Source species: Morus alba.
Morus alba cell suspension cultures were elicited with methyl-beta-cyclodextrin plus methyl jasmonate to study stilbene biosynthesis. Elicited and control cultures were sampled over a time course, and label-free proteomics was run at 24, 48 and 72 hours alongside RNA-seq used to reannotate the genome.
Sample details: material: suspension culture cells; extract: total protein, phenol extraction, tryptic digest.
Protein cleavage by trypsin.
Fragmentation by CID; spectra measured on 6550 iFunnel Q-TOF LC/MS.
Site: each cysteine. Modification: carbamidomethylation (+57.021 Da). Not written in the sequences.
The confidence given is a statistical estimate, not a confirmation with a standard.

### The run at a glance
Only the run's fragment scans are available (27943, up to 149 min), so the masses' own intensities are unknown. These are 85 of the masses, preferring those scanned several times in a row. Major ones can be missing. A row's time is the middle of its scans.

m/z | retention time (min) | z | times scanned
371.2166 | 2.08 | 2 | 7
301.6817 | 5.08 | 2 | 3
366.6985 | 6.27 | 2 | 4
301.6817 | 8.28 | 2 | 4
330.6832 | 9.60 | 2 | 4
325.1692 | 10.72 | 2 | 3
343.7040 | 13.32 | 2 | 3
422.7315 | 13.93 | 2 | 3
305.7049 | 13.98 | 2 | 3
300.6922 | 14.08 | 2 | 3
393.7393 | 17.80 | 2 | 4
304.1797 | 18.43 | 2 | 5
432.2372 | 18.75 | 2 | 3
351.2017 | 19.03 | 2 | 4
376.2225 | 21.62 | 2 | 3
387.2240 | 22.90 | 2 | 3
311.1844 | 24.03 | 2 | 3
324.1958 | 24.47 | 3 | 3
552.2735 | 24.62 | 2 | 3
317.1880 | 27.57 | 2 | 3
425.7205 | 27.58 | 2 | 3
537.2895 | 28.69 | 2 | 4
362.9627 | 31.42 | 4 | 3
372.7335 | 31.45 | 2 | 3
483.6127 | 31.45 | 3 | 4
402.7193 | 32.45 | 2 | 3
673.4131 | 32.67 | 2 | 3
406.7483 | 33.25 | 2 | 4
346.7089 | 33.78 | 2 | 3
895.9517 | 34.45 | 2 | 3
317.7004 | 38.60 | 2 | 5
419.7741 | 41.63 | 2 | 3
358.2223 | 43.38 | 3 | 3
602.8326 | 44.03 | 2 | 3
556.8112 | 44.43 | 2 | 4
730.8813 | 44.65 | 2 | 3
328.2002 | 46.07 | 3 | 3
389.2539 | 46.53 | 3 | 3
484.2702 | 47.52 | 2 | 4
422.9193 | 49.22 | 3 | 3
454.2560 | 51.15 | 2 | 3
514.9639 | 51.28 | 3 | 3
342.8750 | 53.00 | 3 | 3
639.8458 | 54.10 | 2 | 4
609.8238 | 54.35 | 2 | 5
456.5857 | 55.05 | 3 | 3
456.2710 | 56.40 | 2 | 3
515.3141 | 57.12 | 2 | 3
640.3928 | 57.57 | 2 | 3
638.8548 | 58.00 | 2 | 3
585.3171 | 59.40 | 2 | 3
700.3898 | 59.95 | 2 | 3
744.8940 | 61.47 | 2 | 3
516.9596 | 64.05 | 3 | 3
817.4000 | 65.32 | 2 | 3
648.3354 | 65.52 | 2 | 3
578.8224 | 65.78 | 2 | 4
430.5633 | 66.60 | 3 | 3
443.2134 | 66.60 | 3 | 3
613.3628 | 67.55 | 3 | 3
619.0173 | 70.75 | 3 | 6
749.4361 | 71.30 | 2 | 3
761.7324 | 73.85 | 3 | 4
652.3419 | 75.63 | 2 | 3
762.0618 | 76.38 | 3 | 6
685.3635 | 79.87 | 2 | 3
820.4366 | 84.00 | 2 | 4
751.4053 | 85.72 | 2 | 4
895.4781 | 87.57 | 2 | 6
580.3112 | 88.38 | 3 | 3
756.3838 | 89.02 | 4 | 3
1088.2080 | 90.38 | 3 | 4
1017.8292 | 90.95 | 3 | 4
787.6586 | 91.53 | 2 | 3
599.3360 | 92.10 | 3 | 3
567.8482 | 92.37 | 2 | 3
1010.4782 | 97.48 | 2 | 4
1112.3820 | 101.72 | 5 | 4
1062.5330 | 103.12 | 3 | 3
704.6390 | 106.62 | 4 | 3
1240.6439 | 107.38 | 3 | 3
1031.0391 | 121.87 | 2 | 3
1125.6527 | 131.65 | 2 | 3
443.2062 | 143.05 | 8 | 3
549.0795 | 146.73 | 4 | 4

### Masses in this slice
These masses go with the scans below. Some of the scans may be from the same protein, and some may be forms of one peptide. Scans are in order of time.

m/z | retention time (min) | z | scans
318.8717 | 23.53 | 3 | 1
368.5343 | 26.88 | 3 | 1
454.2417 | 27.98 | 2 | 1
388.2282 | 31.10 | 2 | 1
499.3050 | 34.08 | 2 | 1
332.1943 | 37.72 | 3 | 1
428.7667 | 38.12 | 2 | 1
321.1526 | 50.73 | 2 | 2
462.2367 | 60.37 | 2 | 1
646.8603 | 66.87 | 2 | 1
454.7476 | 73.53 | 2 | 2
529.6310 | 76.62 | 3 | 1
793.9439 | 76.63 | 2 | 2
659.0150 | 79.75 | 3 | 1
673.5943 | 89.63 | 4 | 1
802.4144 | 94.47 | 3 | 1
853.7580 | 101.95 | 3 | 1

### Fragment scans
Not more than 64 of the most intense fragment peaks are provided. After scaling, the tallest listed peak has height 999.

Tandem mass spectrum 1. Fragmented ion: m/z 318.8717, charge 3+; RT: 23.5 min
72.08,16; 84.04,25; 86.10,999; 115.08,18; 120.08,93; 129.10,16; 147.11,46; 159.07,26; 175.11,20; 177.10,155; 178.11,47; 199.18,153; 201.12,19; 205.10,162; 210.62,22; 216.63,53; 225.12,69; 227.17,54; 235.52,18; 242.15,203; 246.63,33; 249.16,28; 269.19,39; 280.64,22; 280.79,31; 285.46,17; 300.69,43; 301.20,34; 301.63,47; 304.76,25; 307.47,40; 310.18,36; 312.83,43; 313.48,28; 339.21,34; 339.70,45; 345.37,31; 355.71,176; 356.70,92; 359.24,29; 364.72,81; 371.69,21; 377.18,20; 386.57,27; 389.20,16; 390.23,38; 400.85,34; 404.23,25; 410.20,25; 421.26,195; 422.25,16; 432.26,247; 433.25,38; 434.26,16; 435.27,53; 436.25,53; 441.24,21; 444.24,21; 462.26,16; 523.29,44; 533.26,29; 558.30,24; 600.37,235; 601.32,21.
Annotated peaks: 147.11 y1, 390.23 y3, 600.37 y5, 300.69 y5 2+, 364.72 y6 2+, 421.26 y7 2+, 227.17 b2, 129.10 y1-H2O, 355.71 y6-H2O 2+, 199.18 a2, 242.15 LQ internal, 86.10 L/I immonium
Proposed sequence: LLQPIKDK
P(correct): 98%
From: L-ascorbate peroxidase (L484_013363, W9QYX9, Morus notabilis)

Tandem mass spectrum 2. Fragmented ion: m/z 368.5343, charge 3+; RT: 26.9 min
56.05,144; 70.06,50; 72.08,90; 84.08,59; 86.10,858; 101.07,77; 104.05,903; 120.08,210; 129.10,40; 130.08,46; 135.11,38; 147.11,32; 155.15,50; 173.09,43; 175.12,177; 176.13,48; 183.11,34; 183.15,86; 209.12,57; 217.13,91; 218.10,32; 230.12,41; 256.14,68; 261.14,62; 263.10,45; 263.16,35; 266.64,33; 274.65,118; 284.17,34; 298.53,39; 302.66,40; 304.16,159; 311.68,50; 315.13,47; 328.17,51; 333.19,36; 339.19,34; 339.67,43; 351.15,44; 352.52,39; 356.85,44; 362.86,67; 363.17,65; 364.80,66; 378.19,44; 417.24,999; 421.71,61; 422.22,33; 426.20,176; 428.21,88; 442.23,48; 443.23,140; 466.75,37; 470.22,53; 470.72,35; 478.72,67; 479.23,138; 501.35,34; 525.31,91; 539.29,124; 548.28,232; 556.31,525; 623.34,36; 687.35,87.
Annotated peaks: 175.12 y1, 304.16 y2, 417.24 y3, 209.12 y3 2+, 548.28 y4, 274.65 y4 2+, 443.23 b4, 556.31 b5, 687.35 b6, 183.11 b2-NH3, 426.20 b4-NH3, 539.29 b5-NH3, 362.86 parent-NH3 3+, 315.13 AEN internal, 428.21 AENL internal, 86.10 L/I immonium, 104.05 M immonium
Proposed sequence: KAENLMLER
P(correct): 99%
From: Aspartate aminotransferase (L484_014455, W9QJN2, Morus notabilis)

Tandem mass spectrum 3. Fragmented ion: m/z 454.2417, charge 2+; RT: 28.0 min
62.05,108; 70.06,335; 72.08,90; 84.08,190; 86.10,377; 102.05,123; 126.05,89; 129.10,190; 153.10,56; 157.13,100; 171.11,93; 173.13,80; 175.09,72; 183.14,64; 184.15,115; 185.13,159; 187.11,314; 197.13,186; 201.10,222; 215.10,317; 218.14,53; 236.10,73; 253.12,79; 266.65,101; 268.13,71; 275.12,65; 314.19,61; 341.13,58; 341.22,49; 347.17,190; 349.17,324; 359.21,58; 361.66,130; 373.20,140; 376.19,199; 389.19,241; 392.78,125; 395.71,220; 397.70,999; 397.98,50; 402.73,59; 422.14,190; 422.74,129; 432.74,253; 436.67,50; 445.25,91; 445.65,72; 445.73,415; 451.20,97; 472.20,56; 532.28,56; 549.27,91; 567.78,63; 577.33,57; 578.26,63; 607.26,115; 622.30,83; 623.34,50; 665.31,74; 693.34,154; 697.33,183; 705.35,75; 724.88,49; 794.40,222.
Annotated peaks: none made
Proposed sequence: unknown

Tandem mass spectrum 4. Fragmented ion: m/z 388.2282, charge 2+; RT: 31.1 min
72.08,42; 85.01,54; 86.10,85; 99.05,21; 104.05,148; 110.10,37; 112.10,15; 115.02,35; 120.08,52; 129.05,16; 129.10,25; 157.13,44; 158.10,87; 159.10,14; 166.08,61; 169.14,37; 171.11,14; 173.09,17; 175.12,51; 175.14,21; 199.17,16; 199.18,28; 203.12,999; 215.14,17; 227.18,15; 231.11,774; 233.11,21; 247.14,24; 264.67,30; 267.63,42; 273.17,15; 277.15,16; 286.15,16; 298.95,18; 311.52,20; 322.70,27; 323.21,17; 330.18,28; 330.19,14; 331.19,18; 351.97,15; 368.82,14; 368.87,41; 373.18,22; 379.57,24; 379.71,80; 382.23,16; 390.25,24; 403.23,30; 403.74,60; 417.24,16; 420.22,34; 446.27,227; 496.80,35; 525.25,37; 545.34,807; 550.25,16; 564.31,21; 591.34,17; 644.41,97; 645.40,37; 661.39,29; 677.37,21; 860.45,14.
Annotated peaks: 175.12 y1, 446.27 y4, 545.34 y5, 273.17 y5 2+, 644.41 y6, 231.11 b2, 330.19 b3, 203.12 a2, 379.71 parent-NH3 2+, 215.14 TL internal, 72.08 V immonium, 86.10 L/I immonium, 104.05 M immonium
Proposed sequence: MVVGTLR
P(correct): 85%
From: Small nuclear ribonucleoprotein G (L484_019147, W9RGQ3, Morus notabilis)

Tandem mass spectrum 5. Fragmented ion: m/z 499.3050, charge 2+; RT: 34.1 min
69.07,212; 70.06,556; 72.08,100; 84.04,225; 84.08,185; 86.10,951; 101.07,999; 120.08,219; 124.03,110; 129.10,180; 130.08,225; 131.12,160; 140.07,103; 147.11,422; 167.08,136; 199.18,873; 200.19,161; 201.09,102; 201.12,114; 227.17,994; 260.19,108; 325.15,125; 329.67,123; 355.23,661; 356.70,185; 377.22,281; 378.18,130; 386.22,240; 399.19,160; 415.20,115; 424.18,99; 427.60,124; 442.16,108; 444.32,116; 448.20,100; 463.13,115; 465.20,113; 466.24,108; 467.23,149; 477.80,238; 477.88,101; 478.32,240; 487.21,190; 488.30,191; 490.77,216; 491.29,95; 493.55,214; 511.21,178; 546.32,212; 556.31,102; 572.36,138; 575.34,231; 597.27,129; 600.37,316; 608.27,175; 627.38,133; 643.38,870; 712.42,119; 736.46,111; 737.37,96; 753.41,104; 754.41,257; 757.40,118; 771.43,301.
Against scan 1, this peptide measures about 43.00 Da heavier. Shared peaks include scan 1's b2 and y1. Moved by the same mass, divided by the ion's charge: scan 1's y5 to 643.38, y6 2+ to 386.22.
Annotated peaks: 147.11 y1, 546.32 y4, 643.38 y5, 771.43 y6, 386.22 y6 2+, 227.17 b2, 355.23 b3, 736.46 b6, 130.08 y1-NH3, 753.41 y6-H2O, 754.41 y6-NH3, 377.22 y6-H2O 2+, 199.18 a2, 70.06 P immonium, 84.08 K-NH3 immonium, 86.10 L/I immonium, 101.07 Q immonium
Proposed sequence: LLQPIK[Carbamyl]DK
P(correct): 90%
From: L-ascorbate peroxidase (L484_013363, W9QYX9, Morus notabilis)

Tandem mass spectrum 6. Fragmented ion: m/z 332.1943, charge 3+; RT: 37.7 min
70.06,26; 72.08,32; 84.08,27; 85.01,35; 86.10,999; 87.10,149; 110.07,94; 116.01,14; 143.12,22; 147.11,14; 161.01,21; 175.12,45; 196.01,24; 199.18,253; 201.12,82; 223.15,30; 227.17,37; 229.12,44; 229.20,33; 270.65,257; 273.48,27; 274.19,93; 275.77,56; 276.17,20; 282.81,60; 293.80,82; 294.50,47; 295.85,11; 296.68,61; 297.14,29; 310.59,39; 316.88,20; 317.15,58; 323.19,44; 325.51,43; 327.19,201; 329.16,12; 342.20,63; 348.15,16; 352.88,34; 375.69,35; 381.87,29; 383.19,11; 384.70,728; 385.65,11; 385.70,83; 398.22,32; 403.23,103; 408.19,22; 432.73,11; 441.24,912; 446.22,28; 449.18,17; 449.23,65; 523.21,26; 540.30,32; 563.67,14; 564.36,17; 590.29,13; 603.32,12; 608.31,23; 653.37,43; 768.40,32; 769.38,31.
Annotated peaks: 175.12 y1, 274.19 y2, 403.23 y3, 540.30 y4, 270.65 y4 2+, 653.37 y5, 327.19 y5 2+, 768.40 y6, 384.70 y6 2+, 441.24 y7 2+, 294.50 y7 3+, 342.20 b3, 296.68 b5 2+, 432.73 y7-NH3 2+, 199.18 a2, 201.12 ID-CO internal, 229.12 ID internal, 72.08 V immonium, 86.10 L/I immonium, 110.07 H immonium, 87.10 L/I immonium iso1
Proposed sequence: LIDLHEVR
P(correct): 99%
From: ACT domain-containing protein (L484_011796, W9S3U2, Morus notabilis)

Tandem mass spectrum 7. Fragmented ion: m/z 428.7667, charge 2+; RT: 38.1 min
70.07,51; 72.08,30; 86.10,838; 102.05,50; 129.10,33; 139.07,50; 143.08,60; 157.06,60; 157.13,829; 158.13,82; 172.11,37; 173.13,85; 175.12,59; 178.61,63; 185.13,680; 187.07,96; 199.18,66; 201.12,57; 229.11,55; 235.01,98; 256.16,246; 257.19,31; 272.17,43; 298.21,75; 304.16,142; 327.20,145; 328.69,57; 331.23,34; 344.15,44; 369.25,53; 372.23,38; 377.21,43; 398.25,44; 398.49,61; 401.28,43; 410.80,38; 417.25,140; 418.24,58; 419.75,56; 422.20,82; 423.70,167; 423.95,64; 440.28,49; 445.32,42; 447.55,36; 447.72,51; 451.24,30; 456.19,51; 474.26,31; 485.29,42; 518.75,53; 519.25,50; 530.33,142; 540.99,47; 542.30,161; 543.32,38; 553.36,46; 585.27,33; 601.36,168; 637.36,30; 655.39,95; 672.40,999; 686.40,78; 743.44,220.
Annotated peaks: 175.12 y1, 304.16 y2, 417.25 y3, 530.33 y4, 601.36 y5, 672.40 y6, 743.44 y7, 372.23 y7 2+, 185.13 b2, 256.16 b3, 327.20 b4, 440.28 b5, 553.36 b6, 655.39 y6-NH3, 157.13 a2, 419.75 parent-H2O 2+, 143.08 AA internal, 298.21 ALI internal, 86.10 L/I immonium
Proposed sequence: LAAALIER
P(correct): 99%
From: Aspartate aminotransferase (L484_014455, W9QJN2, Morus notabilis)

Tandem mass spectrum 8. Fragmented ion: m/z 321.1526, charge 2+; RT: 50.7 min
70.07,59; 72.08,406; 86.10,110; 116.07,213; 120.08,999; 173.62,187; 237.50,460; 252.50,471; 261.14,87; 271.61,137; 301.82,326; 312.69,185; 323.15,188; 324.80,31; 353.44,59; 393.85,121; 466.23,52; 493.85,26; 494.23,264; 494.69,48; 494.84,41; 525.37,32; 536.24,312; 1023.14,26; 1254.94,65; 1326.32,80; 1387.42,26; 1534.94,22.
Annotated peaks: none made
Proposed sequence: no confident match

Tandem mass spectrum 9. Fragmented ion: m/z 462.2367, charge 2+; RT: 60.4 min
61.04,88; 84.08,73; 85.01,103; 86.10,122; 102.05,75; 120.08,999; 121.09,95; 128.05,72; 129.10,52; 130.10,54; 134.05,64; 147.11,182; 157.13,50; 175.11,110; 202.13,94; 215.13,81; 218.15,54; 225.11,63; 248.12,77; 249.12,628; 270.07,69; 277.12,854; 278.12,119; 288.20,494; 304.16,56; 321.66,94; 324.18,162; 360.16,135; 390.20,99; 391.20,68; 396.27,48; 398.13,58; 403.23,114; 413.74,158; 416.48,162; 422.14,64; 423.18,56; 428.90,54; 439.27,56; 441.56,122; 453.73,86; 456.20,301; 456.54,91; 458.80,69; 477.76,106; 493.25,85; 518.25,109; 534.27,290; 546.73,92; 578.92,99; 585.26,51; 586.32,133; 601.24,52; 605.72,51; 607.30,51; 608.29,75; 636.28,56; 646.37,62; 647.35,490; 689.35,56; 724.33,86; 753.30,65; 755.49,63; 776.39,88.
Annotated peaks: 288.20 y2, 403.23 y3, 534.27 y4, 647.35 y5, 324.18 y5 2+, 776.39 y6, 277.12 b2, 390.20 b3, 249.12 a2, 453.73 parent-NH3 2+, 86.10 L/I immonium, 102.05 E immonium, 120.08 F immonium
Proposed sequence: FELMDIR
P(correct): 95%
From: Protein MEMO1 (L484_008520, W9RJB8, Morus notabilis)

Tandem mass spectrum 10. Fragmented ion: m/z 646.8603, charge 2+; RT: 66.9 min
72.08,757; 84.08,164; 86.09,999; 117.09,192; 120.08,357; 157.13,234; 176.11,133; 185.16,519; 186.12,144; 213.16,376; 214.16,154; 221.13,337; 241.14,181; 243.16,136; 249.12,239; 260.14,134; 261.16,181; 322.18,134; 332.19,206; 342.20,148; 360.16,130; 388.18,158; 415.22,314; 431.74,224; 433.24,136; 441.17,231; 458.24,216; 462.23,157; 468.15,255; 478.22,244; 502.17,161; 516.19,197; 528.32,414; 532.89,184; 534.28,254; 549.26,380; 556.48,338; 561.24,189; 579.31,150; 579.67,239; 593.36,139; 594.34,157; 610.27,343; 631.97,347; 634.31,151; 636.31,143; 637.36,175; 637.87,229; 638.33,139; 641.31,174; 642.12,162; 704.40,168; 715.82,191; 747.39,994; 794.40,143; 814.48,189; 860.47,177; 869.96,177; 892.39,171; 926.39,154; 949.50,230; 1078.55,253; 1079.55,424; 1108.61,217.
Annotated peaks: 462.23 y4, 549.26 y5, 747.39 y7, 860.47 y8, 1108.61 y10, 332.19 b3, 433.24 b4, 388.18 y3-NH3, 528.32 b5-H2O, 157.13 a2, 72.08 V immonium, 86.09 L/I immonium, 120.08 F immonium
Proposed sequence: ALFTIVVSGT[Formyl]EK
P(correct): 50%
Lower-ranked matches: ALFTIVVSGTEK[Formyl], 35%
Too few site-determining ions to place the modification firmly.
From: ACT domain-containing protein (L484_011796, W9S3U2, Morus notabilis)

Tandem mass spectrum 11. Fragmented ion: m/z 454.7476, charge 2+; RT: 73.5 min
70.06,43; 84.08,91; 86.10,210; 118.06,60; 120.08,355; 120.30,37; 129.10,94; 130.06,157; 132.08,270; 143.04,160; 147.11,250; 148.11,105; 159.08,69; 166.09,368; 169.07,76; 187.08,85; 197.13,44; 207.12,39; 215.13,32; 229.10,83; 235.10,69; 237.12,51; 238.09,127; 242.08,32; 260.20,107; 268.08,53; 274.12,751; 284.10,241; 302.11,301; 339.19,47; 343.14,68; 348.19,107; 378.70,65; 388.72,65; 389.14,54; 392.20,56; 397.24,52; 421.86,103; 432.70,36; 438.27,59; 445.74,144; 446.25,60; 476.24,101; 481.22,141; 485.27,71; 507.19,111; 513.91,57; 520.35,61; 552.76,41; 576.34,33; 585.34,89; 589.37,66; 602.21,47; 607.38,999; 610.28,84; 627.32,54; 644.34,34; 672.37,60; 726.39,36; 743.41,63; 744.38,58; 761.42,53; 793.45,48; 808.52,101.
Annotated peaks: 147.11 y1, 260.20 y2, 520.35 y4, 607.38 y5, 793.45 y6, 397.24 y6 2+, 302.11 b2, 389.14 b3, 129.10 y1-H2O, 589.37 y5-H2O, 388.72 y6-NH3 2+, 284.10 b2-H2O, 744.38 b6-H2O, 274.12 a2, 445.74 parent-H2O 2+, 235.10 SF internal, 86.10 L/I immonium, 120.08 F immonium
Proposed sequence: DWSFILK
P(correct): 95%
From: Aspartate aminotransferase (L484_014455, W9QJN2, Morus notabilis)

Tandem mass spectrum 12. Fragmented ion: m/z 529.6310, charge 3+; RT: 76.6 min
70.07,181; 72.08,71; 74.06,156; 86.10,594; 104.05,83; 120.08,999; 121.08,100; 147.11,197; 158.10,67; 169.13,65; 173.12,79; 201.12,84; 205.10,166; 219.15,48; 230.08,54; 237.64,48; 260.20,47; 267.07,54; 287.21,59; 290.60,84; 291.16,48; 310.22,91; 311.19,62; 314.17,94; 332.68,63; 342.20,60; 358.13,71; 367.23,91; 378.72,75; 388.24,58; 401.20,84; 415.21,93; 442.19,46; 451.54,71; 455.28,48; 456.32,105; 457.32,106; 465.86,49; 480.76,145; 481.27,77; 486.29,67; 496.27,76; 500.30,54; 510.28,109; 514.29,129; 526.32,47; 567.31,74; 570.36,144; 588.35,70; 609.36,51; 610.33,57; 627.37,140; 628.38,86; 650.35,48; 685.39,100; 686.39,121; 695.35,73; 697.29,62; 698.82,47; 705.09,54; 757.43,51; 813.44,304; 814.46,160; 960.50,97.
Annotated peaks: 147.11 y1, 74.06 y1 2+, 260.20 y2, 456.32 y4, 570.36 y5, 685.39 y6, 378.72 y7 2+, 813.44 y8, 960.50 y9, 480.76 y9 2+, 401.20 b4, 514.29 b5, 627.37 b6, 496.27 b5-H2O, 609.36 b6-H2O, 486.29 a5, 205.10 FG internal, 230.08 DN internal, 314.17 AEL internal, 70.07 P immonium, 72.08 V immonium, 86.10 L/I immonium, 120.08 F immonium, 121.08 F immonium iso1
Proposed sequence: VTAELLFGADNPVIK
P(correct): 99%
From: Aspartate aminotransferase (L484_014455, W9QJN2, Morus notabilis)

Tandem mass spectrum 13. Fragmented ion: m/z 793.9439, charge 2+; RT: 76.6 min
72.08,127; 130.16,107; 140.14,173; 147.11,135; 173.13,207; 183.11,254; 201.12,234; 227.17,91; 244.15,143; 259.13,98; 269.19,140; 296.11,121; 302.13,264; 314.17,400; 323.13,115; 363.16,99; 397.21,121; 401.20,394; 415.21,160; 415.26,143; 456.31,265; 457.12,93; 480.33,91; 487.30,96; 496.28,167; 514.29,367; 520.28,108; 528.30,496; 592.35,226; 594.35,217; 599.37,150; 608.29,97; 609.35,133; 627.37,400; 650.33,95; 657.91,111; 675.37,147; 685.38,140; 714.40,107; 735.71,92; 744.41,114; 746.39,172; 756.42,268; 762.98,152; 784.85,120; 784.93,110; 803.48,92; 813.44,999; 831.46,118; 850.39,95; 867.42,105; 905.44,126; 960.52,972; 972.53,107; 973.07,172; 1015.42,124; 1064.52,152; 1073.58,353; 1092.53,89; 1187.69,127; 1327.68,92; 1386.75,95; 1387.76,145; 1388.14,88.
The same neutral mass as scan 12, at another charge and at about the same time. Shared peaks include that scan's b4, b5, b6, y1, y4, y6, y8 and y9.
Annotated peaks: 147.11 y1, 456.31 y4, 685.38 y6, 756.42 y7, 813.44 y8, 960.52 y9, 1073.58 y10, 1386.75 y13, 744.41 y14 2+, 201.12 b2, 401.20 b4, 514.29 b5, 627.37 b6, 831.46 b8, 1327.68 b13, 528.30 y10-H2O 2+, 183.11 b2-H2O, 173.13 a2, 599.37 a6, 784.93 parent-H2O 2+, 227.17 LL internal, 314.17 AEL internal, 72.08 V immonium
Proposed sequence: VTAELLFGADNPVIK
P(correct): 99%
From: Aspartate aminotransferase (L484_014455, W9QJN2, Morus notabilis)

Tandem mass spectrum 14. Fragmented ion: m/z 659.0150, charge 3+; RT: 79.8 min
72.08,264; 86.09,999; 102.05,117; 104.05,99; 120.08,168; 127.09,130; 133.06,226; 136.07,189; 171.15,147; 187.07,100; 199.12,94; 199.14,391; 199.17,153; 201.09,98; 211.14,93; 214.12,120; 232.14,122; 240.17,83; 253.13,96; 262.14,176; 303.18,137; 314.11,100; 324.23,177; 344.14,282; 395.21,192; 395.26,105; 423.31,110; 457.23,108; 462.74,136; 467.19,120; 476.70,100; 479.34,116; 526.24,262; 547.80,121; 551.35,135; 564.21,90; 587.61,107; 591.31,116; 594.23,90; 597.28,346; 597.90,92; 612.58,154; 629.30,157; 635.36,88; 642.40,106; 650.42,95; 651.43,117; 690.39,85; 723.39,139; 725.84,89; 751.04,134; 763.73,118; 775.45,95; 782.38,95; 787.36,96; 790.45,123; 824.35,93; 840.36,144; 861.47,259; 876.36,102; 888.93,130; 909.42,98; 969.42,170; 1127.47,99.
Annotated peaks: 232.14 y2, 395.21 y3, 526.24 y4, 597.28 y5, 840.36 y7, 969.42 y8, 1127.47 y10, 199.14 b2, 476.70 y8-NH3 2+, 324.23 PIL internal, 551.35 PILVGA internal, 72.08 V immonium, 86.09 L/I immonium, 102.05 E immonium, 104.05 M immonium, 136.07 Y immonium
Proposed sequence: VVPILVGAVSAENEAMYGR
P(correct): 90%
From: Protein MEMO1 (L484_008520, W9RJB8, Morus notabilis)

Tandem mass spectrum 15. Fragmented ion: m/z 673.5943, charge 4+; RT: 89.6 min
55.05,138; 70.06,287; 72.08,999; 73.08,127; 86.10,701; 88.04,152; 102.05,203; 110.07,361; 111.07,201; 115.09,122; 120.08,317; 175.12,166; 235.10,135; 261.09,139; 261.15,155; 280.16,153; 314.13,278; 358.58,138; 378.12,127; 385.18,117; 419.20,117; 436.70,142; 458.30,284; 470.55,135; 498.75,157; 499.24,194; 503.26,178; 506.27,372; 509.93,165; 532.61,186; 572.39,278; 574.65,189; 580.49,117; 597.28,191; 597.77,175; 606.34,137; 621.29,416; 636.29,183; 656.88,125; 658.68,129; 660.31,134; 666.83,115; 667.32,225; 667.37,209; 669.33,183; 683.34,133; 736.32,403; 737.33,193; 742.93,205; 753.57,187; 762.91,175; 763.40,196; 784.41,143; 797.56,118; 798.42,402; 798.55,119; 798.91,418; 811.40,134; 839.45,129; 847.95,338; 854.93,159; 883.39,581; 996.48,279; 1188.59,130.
Annotated peaks: 175.12 y1, 506.27 y4, 621.29 y5, 736.32 y6, 883.39 y7, 996.48 y8, 498.75 y8 2+, 606.34 b10 2+, 762.91 b13 2+, 798.42 b14 2+, 532.61 b14 3+, 847.95 b15 2+, 839.45 b15-NH3 2+, 314.13 PTD internal, 70.06 P immonium, 72.08 V immonium, 86.10 L/I immonium, 120.08 F immonium, 499.24 y8 2+ iso1
Proposed sequence: ERKDEDLLVLPTDAVLFDDPSFR at M+1
P(correct): 90%
From: L-ascorbate peroxidase (L484_013363, W9QYX9, Morus notabilis)

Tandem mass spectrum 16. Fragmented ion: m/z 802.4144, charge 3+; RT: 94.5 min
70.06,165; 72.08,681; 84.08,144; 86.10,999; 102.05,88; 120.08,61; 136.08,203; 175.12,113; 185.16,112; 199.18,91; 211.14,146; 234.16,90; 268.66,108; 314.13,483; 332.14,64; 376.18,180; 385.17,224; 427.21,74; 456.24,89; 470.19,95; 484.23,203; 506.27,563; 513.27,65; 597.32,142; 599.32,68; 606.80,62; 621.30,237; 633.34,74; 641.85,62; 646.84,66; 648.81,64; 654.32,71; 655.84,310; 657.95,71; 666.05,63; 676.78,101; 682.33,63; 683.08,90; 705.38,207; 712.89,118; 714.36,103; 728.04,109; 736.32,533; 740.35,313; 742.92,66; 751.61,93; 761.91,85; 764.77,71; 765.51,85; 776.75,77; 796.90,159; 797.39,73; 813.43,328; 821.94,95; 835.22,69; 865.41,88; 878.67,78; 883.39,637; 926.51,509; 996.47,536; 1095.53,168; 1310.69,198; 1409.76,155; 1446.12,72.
Annotated peaks: 175.12 y1, 506.27 y4, 621.30 y5, 736.32 y6, 883.39 y7, 996.47 y8, 1095.53 y9, 740.35 y13 2+, 796.90 y14 2+, 714.36 b6, 813.43 b7, 926.51 b8, 1310.69 b12, 655.84 b12 2+, 1409.76 b13, 705.38 b13 2+, 761.91 b14 2+, 470.19 b4-H2O, 646.84 b12-H2O 2+, 211.14 LP internal, 314.13 PTD internal, 385.17 PTDA internal, 597.32 PTDAVL internal, 70.06 P immonium, 72.08 V immonium, 84.08 K-NH3 immonium, 86.10 L/I immonium, 102.05 E immonium, 120.08 F immonium
Proposed sequence: KDEDLLVLPTDAVLFDDPSFR
P(correct): 99%
From: L-ascorbate peroxidase (L484_013363, W9QYX9, Morus notabilis)

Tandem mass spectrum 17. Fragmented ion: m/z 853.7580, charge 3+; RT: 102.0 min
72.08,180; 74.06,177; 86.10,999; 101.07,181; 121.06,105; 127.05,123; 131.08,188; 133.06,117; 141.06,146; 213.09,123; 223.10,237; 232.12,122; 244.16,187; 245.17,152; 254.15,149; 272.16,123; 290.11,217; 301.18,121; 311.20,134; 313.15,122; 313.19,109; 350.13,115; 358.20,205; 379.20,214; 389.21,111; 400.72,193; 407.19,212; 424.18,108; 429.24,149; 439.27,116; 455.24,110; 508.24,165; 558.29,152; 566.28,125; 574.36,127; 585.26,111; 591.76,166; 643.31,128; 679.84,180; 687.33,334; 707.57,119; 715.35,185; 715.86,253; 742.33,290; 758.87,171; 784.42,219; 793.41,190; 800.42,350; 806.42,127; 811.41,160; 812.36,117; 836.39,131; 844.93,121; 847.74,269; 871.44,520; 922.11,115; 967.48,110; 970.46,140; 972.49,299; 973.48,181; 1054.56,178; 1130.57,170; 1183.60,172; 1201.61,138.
Annotated peaks: 74.06 y1 2+, 244.16 y2, 301.18 y3, 358.20 y4, 429.24 y5, 558.29 y6, 687.33 y7, 800.42 y8, 400.72 y8 2+, 871.44 y9, 972.49 y10, 1130.57 y12, 1201.61 y13, 407.19 b4, 508.24 b5, 742.33 b7, 970.46 b9, 1183.60 y13-H2O, 290.11 b3-H2O, 379.20 a4, 847.74 parent-H2O 3+, 254.15 LAS-H2O internal, 272.16 LAS internal, 313.19 QLA internal, 350.13 YAD internal, 72.08 V immonium, 86.10 L/I immonium, 101.07 Q immonium
Proposed sequence: YSGVTYADLFQLASATAIEEAGGPK
P(correct): 99%
From: L-ascorbate peroxidase (L484_013363, W9QYX9, Morus notabilis)

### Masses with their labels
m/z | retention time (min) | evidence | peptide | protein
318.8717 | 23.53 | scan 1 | LLQPIKDK | L-ascorbate peroxidase (W9QYX9)
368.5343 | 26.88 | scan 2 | KAENLMLER | Aspartate aminotransferase (W9QJN2)
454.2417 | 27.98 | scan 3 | unlabelled | -
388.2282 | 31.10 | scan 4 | MVVGTLR | Small nuclear ribonucleoprotein G (W9RGQ3)
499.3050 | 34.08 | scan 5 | LLQPIK[Carbamyl]DK | L-ascorbate peroxidase (W9QYX9)
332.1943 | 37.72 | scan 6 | LIDLHEVR | ACT domain-containing protein (W9S3U2)
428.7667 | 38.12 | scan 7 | LAAALIER | Aspartate aminotransferase (W9QJN2)
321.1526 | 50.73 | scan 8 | unlabelled | -
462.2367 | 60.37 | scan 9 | FELMDIR | Protein MEMO1 (W9RJB8)
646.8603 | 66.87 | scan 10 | ALFTIVVSGT[Formyl]EK (site uncertain) | ACT domain-containing protein (W9S3U2)
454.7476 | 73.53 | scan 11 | DWSFILK | Aspartate aminotransferase (W9QJN2)
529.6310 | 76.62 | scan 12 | VTAELLFGADNPVIK | Aspartate aminotransferase (W9QJN2)
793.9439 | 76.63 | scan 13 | VTAELLFGADNPVIK | Aspartate aminotransferase (W9QJN2)
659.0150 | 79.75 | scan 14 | VVPILVGAVSAENEAMYGR | Protein MEMO1 (W9RJB8)
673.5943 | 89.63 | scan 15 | ERKDEDLLVLPTDAVLFDDPSFR at M+1 | L-ascorbate peroxidase (W9QYX9)
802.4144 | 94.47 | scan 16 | KDEDLLVLPTDAVLFDDPSFR | L-ascorbate peroxidase (W9QYX9)
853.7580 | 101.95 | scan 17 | YSGVTYADLFQLASATAIEEAGGPK | L-ascorbate peroxidase (W9QYX9)

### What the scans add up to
- Scans 1, 5, 15, 16 and 17: 4 peptides of L-ascorbate peroxidase (L484_013363, W9QYX9, Morus notabilis). These scans cover residues 152-184 and 288-310 of its 420 residues.
- Scans 2, 7, 11, 12 and 13: 4 peptides of Aspartate aminotransferase (L484_014455, W9QJN2, Morus notabilis). These scans cover residues 115-123, 157-171, 189-196 and 419-425 of its 482 residues.
- Scans 6 and 10: 2 peptides of ACT domain-containing protein (L484_011796, W9S3U2, Morus notabilis). These scans cover residues 136-147 and 405-412 of its 512 residues.
- Scans 9 and 14: 2 peptides of Protein MEMO1 (L484_008520, W9RJB8, Morus notabilis). These scans cover residues 825-831 and 857-875 of its 999 residues.